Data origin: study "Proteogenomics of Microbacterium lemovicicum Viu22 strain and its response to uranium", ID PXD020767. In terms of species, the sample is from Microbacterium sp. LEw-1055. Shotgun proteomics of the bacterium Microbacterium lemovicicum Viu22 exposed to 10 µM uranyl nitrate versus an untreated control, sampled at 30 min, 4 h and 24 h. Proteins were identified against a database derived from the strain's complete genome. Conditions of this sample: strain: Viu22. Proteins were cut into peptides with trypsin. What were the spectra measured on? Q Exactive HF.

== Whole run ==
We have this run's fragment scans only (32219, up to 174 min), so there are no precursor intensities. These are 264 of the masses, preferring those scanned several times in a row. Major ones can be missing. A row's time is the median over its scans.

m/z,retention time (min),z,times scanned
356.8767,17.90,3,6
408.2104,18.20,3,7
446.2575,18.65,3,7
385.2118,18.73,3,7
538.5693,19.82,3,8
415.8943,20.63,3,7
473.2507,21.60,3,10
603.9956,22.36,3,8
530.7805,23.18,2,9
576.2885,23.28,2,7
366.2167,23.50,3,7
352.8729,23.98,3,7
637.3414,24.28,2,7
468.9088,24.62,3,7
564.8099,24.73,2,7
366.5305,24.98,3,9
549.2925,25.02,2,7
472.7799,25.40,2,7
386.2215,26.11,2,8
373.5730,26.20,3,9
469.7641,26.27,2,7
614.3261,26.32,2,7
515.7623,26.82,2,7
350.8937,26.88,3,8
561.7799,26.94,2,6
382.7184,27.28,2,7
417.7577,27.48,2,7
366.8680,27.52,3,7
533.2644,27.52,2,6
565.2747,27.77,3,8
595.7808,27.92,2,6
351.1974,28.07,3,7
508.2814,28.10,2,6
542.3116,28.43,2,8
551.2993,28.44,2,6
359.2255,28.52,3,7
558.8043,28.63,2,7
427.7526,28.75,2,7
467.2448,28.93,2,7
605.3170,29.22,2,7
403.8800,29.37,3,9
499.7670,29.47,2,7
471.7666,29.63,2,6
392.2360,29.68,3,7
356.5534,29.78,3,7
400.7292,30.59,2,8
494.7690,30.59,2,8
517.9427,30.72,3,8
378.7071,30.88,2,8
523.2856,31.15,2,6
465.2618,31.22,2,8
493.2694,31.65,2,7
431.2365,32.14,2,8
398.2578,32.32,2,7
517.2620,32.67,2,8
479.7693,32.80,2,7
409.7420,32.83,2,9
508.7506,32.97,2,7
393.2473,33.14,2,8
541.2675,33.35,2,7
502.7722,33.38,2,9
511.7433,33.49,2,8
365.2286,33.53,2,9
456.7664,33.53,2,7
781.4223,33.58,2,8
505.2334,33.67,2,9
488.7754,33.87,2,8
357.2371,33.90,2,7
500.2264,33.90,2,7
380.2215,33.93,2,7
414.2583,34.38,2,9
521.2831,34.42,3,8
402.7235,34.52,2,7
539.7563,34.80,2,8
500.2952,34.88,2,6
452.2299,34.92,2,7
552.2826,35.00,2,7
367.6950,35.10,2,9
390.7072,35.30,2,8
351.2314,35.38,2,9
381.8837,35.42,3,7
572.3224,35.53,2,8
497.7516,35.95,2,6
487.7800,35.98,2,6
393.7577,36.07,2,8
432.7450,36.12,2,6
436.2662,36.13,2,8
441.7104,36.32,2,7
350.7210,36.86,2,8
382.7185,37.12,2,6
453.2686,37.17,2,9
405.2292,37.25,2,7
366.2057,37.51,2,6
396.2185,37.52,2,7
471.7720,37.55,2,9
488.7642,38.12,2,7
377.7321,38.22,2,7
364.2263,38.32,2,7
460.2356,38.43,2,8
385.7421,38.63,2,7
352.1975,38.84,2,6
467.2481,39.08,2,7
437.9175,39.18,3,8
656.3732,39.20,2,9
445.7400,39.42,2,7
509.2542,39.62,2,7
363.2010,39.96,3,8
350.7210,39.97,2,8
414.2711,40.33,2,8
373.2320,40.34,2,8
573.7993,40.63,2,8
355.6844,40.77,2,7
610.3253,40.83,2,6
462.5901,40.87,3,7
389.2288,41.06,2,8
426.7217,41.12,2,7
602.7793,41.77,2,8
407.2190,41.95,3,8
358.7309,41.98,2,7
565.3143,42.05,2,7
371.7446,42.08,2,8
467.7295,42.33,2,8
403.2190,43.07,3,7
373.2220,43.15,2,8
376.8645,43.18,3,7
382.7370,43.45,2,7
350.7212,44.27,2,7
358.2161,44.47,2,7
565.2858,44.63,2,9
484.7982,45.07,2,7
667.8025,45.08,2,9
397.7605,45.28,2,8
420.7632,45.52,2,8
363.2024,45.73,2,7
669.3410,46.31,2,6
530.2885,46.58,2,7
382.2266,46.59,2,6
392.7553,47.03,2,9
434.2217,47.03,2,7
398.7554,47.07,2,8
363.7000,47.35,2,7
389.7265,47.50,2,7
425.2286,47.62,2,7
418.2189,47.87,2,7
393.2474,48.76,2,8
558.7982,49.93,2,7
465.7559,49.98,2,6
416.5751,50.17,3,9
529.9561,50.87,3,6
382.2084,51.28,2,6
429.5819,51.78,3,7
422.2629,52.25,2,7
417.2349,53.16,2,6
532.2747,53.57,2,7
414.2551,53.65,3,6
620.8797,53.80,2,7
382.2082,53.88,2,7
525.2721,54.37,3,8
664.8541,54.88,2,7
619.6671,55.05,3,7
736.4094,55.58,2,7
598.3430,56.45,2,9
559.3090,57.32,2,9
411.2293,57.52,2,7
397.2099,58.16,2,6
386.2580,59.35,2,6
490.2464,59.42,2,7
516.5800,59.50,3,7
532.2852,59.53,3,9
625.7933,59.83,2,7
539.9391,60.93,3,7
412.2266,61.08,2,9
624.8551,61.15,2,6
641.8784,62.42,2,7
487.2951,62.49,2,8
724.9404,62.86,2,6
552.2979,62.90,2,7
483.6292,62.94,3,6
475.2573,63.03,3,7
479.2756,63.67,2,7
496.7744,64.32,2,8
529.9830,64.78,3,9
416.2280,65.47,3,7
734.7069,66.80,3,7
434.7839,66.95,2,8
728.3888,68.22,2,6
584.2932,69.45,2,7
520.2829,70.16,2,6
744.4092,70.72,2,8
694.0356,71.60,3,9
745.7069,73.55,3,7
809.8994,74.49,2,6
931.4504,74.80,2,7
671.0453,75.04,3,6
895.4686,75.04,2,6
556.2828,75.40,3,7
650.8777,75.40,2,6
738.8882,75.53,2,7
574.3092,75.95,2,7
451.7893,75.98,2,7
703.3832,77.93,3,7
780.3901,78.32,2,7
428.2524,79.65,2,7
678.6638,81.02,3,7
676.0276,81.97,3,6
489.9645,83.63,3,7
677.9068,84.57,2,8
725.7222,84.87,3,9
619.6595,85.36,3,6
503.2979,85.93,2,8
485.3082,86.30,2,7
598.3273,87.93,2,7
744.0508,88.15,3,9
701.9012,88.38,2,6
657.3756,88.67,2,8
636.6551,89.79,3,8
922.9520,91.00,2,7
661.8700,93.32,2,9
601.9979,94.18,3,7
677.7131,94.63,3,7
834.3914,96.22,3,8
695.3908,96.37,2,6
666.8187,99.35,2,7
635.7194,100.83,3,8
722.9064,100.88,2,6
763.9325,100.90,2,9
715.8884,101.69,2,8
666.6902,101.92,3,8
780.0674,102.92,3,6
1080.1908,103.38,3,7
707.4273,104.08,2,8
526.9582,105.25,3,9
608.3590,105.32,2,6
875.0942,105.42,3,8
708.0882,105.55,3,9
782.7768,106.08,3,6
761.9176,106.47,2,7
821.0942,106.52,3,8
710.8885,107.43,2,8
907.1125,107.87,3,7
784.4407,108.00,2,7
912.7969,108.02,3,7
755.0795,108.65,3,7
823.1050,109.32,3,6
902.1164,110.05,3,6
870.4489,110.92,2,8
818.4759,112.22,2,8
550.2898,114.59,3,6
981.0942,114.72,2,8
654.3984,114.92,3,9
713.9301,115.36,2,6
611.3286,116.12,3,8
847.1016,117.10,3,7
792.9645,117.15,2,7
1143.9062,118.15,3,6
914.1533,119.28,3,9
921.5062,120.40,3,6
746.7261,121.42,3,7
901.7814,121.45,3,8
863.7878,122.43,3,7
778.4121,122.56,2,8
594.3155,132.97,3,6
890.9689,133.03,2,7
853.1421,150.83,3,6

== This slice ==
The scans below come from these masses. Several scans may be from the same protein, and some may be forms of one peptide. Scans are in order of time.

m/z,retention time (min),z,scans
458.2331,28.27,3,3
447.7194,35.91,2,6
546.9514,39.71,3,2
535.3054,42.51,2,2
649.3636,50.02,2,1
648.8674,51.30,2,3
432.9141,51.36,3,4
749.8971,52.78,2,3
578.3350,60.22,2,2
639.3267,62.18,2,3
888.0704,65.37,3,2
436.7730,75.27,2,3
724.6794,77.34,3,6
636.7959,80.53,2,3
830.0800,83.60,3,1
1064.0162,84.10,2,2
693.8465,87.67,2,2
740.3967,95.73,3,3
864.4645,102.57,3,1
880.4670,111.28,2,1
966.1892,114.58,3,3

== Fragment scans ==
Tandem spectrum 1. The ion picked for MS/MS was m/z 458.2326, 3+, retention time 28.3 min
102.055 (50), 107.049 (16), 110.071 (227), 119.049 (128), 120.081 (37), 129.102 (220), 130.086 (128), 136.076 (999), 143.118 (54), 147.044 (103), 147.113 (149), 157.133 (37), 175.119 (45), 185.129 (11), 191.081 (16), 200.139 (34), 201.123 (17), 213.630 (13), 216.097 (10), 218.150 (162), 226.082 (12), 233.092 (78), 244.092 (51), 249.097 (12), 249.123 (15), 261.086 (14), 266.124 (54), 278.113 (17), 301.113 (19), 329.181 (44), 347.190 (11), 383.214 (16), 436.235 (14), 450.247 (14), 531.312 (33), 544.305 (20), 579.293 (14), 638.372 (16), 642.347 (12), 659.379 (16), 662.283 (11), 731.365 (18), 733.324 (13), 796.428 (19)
Best candidate: YNEGIHQAIEAK (0.99)
From: Protein translocase subunit SecA (secA, A0A147F6V5, Microbacterium testaceum)
Ion assignments: 102.055 immonium E, 110.071 immonium H, 129.102 y1-H2O, 130.086 y1-NH3, 136.076 immonium Y, 147.113 y1, 157.133 internal AI-CO, 185.129 internal AI, 200.139 y2-H2O, 201.123 y2-NH3, 216.097 internal NE-CO, 218.150 y2, 226.082 internal NE-H2O, 244.092 internal NE, 261.086 b2-NH3, 266.124 internal HQ, 278.113 b2, 301.113 internal NEG, 329.181 y3-H2O, 347.190 y3, 450.247 internal IHQA, 531.312 y5, 642.347 y6-NH3, 796.428 y7

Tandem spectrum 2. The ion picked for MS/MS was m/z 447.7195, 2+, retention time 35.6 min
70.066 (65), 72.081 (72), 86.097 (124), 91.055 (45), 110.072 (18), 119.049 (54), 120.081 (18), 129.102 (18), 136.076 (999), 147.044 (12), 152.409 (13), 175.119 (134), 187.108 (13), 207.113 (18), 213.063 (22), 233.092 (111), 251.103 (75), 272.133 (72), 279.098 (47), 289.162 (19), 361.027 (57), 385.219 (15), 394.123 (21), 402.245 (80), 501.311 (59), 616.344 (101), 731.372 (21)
Best candidate: YDDVLNR (0.99)
From: Protein translocase subunit SecA (secA, A0A147F6V5, Microbacterium testaceum)
Ion assignments: 72.081 immonium V, 86.097 immonium L/I, 136.076 immonium Y, 175.119 y1, 251.103 a2, 272.133 y2-NH3, 279.098 b2, 289.162 y2, 385.219 y3-NH3, 394.123 b3, 402.245 y3, 501.311 y4, 616.344 y5, 731.372 y6

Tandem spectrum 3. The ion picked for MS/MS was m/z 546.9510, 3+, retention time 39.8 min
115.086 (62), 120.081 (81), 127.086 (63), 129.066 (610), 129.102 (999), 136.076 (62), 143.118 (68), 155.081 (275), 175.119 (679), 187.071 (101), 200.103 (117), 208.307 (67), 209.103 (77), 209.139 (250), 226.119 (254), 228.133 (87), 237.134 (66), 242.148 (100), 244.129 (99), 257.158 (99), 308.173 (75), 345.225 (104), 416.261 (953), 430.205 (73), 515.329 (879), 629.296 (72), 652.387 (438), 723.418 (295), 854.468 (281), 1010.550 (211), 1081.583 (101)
Best candidate: GAADDKAGVMAHVAAVR (0.98)
Ion assignments: 129.066 b2, 175.119 y1, 187.071 internal AD, 200.103 b3, 209.103 internal AH, 209.139 internal HV-CO, 228.133 internal AGV, 237.134 internal HV, 242.148 internal VAA, 244.129 internal DK, 257.158 y2-NH3, 308.173 internal AHV, 345.225 y3, 416.261 y4, 515.329 y5, 629.296 b7, 652.387 y6, 723.418 y7, 854.468 y8, 1010.550 y10, 1081.583 y11

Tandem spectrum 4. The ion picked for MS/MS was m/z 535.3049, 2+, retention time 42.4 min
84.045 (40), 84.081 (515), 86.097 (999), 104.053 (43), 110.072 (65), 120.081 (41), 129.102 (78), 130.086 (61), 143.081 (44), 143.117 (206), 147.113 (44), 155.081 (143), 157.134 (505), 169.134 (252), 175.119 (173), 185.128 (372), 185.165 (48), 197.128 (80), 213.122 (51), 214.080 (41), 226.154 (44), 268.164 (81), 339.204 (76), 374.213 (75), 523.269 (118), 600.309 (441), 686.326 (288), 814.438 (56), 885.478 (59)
Best candidate: ALATLPEAQR (0.99)
Ion assignments: 84.045 immonium E-H2O, 86.097 immonium L/I, 157.134 a2, 175.119 y1, 185.128 b2, 339.204 b4-H2O, 374.213 y3, 600.309 y5, 814.438 y7, 885.478 y8

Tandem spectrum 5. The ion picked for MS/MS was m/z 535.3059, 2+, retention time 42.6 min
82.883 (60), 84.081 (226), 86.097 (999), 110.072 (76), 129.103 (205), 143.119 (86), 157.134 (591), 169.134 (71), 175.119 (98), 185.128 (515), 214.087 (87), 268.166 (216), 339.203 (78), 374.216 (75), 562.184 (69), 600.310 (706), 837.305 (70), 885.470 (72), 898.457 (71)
The same precursor as scan 4 and at about the same time. The peaks in common include that scan's b2, y1, y3, y5 and y8.
Best candidate: ALATLPEAQR (0.90)
Ion assignments: 86.097 immonium L/I, 157.134 a2, 175.119 y1, 185.128 b2, 339.203 b4-H2O, 374.216 y3, 600.310 y5, 885.470 y8

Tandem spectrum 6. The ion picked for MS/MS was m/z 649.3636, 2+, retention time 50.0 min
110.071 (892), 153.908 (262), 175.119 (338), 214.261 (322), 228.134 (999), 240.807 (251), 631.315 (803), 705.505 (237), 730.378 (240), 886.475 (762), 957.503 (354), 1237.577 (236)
Best candidate: GAVIAGVVPGQSSR (0.90)
Ion assignments: 175.119 y1, 228.134 b3, 631.315 y6, 730.378 y7, 886.475 y9, 957.503 y10

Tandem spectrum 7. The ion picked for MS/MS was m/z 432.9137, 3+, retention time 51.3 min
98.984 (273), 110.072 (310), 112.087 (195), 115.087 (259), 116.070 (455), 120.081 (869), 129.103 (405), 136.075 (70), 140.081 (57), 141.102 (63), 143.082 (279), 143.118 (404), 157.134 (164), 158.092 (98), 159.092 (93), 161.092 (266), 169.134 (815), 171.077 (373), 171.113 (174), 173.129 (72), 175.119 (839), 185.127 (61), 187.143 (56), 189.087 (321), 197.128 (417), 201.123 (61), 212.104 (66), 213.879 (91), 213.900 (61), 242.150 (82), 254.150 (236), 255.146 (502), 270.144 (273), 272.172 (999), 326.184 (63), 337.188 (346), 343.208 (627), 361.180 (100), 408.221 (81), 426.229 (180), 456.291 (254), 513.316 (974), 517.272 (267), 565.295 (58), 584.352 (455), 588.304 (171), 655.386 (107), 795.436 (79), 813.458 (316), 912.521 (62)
Best candidate: STVPVGTAAGLAPR (0.99)
Ion assignments: 112.087 immonium R-NH3, 115.087 internal AA-CO, 143.082 internal AA, 143.118 internal GL-CO, 157.134 internal LA-CO, 158.092 y1-NH3, 161.092 a2, 169.134 internal VP-CO, 171.077 b2-H2O, 171.113 internal GL, 173.129 internal TV-CO, 175.119 y1, 185.127 internal LA, 189.087 b2, 197.128 internal VP, 201.123 internal TV, 242.150 internal AGL, 254.150 internal PVG, 255.146 y2-NH3, 270.144 b3-H2O, 272.172 y2, 326.184 y3-NH3, 343.208 y3, 456.291 y4, 513.316 y5, 584.352 y6, 655.386 y7, 795.436 y9-H2O, 813.458 y9, 912.521 y10

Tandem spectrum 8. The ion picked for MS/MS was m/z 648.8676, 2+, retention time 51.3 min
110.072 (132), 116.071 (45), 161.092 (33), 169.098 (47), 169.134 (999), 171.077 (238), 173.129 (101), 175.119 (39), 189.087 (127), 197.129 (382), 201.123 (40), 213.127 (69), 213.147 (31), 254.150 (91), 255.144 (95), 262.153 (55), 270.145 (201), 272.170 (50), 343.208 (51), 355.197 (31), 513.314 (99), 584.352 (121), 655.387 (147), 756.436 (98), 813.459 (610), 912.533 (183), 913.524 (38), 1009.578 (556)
Same neutral mass as scan 7, in a different charge state and at about the same time. Recurring here: that scan's y1, y2, y3, y5, y6, y7, y9 and y10.
Best candidate: STVPVGTAAGLAPR (0.99)
Ion assignments: 161.092 a2, 169.098 internal AP, 169.134 internal VP-CO, 171.077 b2-H2O, 173.129 internal TV-CO, 175.119 y1, 189.087 b2, 197.129 internal VP, 201.123 internal TV, 254.150 internal PVG, 255.144 y2-NH3, 270.145 b3-H2O, 272.170 y2, 343.208 y3, 355.197 internal PVGT, 513.314 y5, 584.352 y6, 655.387 y7, 756.436 y8, 813.459 y9, 912.533 y10, 1009.578 y11

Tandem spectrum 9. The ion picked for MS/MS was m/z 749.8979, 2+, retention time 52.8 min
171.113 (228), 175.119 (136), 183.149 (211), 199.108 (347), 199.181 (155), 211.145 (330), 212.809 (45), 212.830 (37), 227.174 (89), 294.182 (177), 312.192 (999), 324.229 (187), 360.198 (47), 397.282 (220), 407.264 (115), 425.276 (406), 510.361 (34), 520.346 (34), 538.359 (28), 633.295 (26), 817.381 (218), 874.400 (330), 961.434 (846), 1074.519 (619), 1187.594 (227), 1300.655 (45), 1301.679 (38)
Best candidate: TPLIISGPSSGEANR (0.99)
From: a variant or close relative of Protein translocase subunit SecA (secA, A0A147F6V5, Microbacterium testaceum)
Ion assignments: 171.113 a2, 175.119 y1, 183.149 internal PL-CO, 199.108 b2, 199.181 internal LI-CO, 211.145 internal PL, 227.174 internal LI, 294.182 b3-H2O, 312.192 b3, 324.229 internal PLI, 360.198 y3, 397.282 a4, 407.264 b4-H2O, 425.276 b4, 520.346 b5-H2O, 538.359 b5, 633.295 y6, 817.381 y8, 874.400 y9, 961.434 y10, 1074.519 y11, 1187.594 y12

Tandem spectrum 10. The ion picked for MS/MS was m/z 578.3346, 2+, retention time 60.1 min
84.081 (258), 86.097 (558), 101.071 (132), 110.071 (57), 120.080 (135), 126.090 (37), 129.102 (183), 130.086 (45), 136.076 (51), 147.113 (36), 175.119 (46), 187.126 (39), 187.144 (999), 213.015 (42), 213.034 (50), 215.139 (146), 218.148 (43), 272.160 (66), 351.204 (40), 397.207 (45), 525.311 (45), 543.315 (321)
Best candidate: TIGVLEPGIEK (0.90)
From: Protein translocase subunit SecA (secA, A0A147F6V5, Microbacterium testaceum)
Ion assignments: 84.081 immonium K-NH3, 86.097 immonium L/I, 129.102 y1-H2O, 130.086 y1-NH3, 147.113 y1, 187.144 a2, 215.139 b2, 272.160 b3, 397.207 internal LEPG, 525.311 y5-H2O, 543.315 y5

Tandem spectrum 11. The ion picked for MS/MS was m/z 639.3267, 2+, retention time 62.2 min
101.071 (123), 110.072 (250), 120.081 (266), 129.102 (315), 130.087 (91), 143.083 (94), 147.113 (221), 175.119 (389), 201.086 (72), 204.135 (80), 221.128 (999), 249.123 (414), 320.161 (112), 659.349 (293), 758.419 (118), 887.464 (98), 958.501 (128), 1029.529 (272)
Best candidate: TFAAEVAEAGGVR (0.99)
Ion assignments: 120.081 immonium F, 143.083 internal AA, 175.119 y1, 201.086 internal AE, 221.128 a2, 249.123 b2, 320.161 b3, 659.349 y7, 758.419 y8, 887.464 y9, 958.501 y10, 1029.529 y11

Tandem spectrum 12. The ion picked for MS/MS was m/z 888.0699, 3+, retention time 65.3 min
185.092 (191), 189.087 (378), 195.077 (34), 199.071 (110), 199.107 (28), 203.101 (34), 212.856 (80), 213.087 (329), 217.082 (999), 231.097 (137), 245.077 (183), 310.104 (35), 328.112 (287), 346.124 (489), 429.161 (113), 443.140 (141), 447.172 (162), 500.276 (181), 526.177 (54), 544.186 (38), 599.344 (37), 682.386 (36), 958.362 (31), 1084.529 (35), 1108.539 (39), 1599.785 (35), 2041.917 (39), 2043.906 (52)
Best candidate: TDETPDDDTLADDTATETRVPLDR (0.60)
Ion assignments: 185.092 internal PD-CO, 189.087 a2, 199.071 b2-H2O, 199.107 internal TP, 203.101 internal ET-CO, 213.087 internal PD, 217.082 b2, 231.097 internal ET, 245.077 internal DE, 328.112 b3-H2O, 346.124 b3, 429.161 b4-H2O, 443.140 internal PDDD, 447.172 b4, 500.276 y4, 544.186 internal PDDDT, 599.344 y5, 1108.539 y20++

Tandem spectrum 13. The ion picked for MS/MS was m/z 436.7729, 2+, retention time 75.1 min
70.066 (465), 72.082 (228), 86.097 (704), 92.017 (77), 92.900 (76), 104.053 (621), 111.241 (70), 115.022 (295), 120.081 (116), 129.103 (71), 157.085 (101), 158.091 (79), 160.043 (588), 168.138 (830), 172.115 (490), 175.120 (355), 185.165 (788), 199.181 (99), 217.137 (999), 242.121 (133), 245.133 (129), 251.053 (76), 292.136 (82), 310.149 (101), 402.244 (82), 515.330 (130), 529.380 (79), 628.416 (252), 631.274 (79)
Best candidate: MLLLLNR (0.98)
Ion assignments: 86.097 immonium L/I, 104.053 immonium M, 158.091 y1-NH3, 175.120 y1, 217.137 a2, 245.133 b2, 402.244 y3, 515.330 y4, 628.416 y5

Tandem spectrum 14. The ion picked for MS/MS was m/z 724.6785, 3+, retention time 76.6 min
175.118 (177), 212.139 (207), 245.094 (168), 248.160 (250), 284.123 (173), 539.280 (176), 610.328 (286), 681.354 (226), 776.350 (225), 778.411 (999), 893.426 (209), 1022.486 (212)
Best candidate: M[Oxidation]KELEELNFEDPAASGFTK (0.90)
Ion assignments: 212.139 b2-CH4SO, 248.160 y2, 284.123 internal DPA, 539.280 y5, 610.328 y6, 681.354 y7, 776.350 b6, 778.411 y8, 893.426 y9, 1022.486 y10

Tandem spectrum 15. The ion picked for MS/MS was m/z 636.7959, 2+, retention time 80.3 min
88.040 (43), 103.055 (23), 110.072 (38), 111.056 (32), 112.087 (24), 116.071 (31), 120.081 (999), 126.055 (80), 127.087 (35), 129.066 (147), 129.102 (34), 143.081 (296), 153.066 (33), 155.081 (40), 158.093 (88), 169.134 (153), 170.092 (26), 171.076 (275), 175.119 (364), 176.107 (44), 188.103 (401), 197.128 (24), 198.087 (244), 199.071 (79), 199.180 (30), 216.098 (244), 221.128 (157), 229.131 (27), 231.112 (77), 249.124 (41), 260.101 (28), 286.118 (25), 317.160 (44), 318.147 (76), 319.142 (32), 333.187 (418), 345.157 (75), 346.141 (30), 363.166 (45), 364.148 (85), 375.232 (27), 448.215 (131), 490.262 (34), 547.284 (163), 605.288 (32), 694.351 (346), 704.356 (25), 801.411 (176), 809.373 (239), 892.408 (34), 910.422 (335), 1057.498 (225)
Best candidate: NTFTDFVDSAR (0.99)
Ion assignments: 88.040 immonium D, 112.087 immonium R-NH3, 120.081 immonium F, 158.093 y1-NH3, 175.119 y1, 188.103 a2, 198.087 b2-H2O, 199.071 b2-NH3, 216.098 b2, 221.128 internal TF-CO, 229.131 y2-NH3, 231.112 internal TF-H2O, 249.124 internal TF, 333.187 y3, 345.157 b3-H2O, 346.141 b3-NH3, 363.166 b3, 364.148 internal FTD, 448.215 y4, 547.284 y5, 694.351 y6, 809.373 y7, 892.408 y8-H2O, 910.422 y8, 1057.498 y9

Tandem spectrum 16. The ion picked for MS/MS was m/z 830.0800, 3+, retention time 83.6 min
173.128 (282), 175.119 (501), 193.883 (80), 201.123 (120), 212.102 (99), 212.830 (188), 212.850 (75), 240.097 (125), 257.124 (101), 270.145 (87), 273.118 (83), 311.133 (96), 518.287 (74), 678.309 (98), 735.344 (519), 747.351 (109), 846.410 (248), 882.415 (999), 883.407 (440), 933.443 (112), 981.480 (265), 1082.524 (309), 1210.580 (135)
Best candidate: QQALDHAVSISGAGATVFGC[Carbamidomethyl]TLER (0.90)
Ion assignments: 173.128 internal SI-CO, 175.119 y1, 201.123 internal SI, 240.097 b2-NH3, 257.124 b2, 273.118 internal SGAG, 311.133 b3-NH3, 518.287 y4, 735.344 y6, 747.351 b7-NH3, 846.410 b8-NH3, 882.415 y7, 933.443 b9-NH3, 981.480 y8, 1082.524 y9, 1210.580 y11

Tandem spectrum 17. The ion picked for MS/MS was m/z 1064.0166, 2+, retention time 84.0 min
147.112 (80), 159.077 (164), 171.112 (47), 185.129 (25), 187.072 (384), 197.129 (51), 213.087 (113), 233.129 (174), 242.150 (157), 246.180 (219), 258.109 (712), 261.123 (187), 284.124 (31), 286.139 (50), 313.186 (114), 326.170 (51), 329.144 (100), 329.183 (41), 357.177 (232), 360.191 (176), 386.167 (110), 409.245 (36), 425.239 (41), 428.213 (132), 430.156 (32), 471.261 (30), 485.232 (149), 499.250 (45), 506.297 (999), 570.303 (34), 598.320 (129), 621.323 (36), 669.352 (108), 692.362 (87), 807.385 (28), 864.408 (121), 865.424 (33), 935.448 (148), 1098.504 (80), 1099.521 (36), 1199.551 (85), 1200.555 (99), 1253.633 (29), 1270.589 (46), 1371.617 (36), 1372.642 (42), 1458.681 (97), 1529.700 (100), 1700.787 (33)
Best candidate: DAAVAGLASTATYAGDADPYVK (0.99)
Ion assignments: 147.112 y1, 159.077 a2, 171.112 internal AV, 185.129 internal LA, 187.072 b2, 213.087 internal DP, 233.129 internal PY-CO, 242.150 internal AAV, 246.180 y2, 258.109 b3, 261.123 internal PY, 284.124 internal ADP, 313.186 internal AAVA, 329.183 a4, 357.177 b4, 360.191 internal PYV, 409.245 y3, 428.213 b5, 485.232 b6, 506.297 y4, 598.320 b7, 621.323 y5, 669.352 b8, 692.362 y6, 807.385 y7, 864.408 y8, 935.448 y9, 1098.504 y10, 1199.551 y11, 1200.555 y11 M+1, 1270.589 y12, 1371.617 y13, 1458.681 y14, 1529.700 y15, 1700.787 b19-H2O

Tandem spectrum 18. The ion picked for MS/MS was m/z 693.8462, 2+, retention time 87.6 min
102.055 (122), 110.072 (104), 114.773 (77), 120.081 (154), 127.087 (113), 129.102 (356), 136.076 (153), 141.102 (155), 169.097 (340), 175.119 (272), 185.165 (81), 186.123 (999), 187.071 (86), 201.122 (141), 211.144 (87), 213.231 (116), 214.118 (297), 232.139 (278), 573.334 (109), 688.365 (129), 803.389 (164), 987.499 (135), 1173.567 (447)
Best candidate: NVGEALDDVLEGR (0.99)
Ion assignments: 102.055 immonium E, 175.119 y1, 186.123 a2, 187.071 internal GE, 214.118 b2, 232.139 y2, 573.334 y5, 688.365 y6, 803.389 y7, 987.499 y9, 1173.567 y11

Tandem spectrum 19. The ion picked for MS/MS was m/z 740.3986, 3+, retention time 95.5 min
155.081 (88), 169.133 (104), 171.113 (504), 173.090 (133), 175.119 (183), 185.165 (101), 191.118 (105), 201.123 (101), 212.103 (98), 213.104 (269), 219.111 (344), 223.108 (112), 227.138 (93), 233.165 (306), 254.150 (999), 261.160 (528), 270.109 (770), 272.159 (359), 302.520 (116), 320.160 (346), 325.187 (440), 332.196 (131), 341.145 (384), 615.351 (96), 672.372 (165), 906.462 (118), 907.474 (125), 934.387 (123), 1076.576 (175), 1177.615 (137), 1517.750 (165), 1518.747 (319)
Best candidate: GITAFLVPGDATGLSFGPNEKK (0.90)
Ion assignments: 171.113 b2, 254.150 b3-H2O, 270.109 internal PGD, 272.159 b3, 320.160 internal TAF, 325.187 b4-H2O, 332.196 internal AFL, 341.145 internal PNE, 615.351 y5, 672.372 y6, 906.462 y8, 1076.576 y10, 1177.615 y11, 1517.750 y15

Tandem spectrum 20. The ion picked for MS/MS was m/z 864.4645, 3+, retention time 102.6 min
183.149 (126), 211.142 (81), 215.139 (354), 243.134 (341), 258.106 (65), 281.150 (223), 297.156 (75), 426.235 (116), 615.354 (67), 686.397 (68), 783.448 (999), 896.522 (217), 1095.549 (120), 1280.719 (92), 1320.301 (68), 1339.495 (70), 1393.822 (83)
Best candidate: LEAGMPLYGHELGLDVLPAQAGLAR (0.90)
Ion assignments: 183.149 internal PL-CO, 211.142 internal PL, 215.139 a2, 243.134 b2, 258.106 internal EAG, 297.156 internal PAQ, 615.354 y6, 686.397 y7, 783.448 y8, 896.522 y9, 1280.719 y13, 1393.822 y14

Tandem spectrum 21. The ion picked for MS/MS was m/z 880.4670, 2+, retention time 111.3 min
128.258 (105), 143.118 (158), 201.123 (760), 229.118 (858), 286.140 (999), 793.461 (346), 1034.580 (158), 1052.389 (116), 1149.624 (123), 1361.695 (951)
Best candidate: DLGIPDDQLALYVATR (0.90)
Ion assignments: 201.123 a2, 229.118 b2, 286.140 b3, 793.461 y7, 1034.580 y9, 1149.624 y10, 1361.695 y12

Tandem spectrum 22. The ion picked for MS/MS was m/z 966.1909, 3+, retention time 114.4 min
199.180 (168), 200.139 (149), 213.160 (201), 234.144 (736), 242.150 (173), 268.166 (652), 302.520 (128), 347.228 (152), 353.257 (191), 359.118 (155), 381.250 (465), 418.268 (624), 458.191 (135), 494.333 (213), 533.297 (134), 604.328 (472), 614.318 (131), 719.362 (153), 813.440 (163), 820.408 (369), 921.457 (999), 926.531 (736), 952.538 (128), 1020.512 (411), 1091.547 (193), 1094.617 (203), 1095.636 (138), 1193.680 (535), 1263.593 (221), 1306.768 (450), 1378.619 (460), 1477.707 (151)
Best candidate: AKIGDSIQLPAVLLVDGDAVTTDADALSK (0.99)
Ion assignments: 200.139 b2, 213.160 internal VL, 234.144 y2, 242.150 internal IQ, 268.166 internal PAV, 347.228 y3, 359.118 internal DGDA, 381.250 internal LPAV, 418.268 y4, 494.333 internal PAVLL, 533.297 y5, 604.328 y6, 719.362 y7, 813.440 b8, 820.408 y8, 921.457 y9, 926.531 b9, 1020.512 y10, 1091.547 y11, 1094.617 b11, 1193.680 b12, 1263.593 y13, 1306.768 b13, 1378.619 y14, 1477.707 y15

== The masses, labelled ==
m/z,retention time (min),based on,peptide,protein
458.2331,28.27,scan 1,YNEGIHQAIEAK,secA
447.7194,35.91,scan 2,YDDVLNR,secA
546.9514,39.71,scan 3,GAADDKAGVMAHVAAVR,-
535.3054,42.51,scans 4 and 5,ALATLPEAQR,-
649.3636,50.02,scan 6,GAVIAGVVPGQSSR,-
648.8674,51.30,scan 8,STVPVGTAAGLAPR,-
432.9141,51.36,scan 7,STVPVGTAAGLAPR,-
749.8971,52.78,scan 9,TPLIISGPSSGEANR,a variant or close relative of secA
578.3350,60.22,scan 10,TIGVLEPGIEK,secA
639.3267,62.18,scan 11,TFAAEVAEAGGVR,-
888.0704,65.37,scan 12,TDETPDDDTLADDTATETRVPLDR (uncertain),-
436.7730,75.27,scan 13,MLLLLNR,-
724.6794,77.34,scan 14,M[Oxidation]KELEELNFEDPAASGFTK,-
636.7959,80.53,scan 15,NTFTDFVDSAR,-
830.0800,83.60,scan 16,QQALDHAVSISGAGATVFGC[Carbamidomethyl]TLER,-
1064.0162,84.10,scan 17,DAAVAGLASTATYAGDADPYVK,-
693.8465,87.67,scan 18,NVGEALDDVLEGR,-
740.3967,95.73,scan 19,GITAFLVPGDATGLSFGPNEKK,-
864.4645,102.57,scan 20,LEAGMPLYGHELGLDVLPAQAGLAR,-
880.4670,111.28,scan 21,DLGIPDDQLALYVATR,-
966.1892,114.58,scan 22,AKIGDSIQLPAVLLVDGDAVTTDADALSK,-

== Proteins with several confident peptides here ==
- Scans 1, 2, 9 and 10: 4 peptides of Protein translocase subunit SecA (secA, A0A147F6V5, Microbacterium testaceum) or of its close relatives.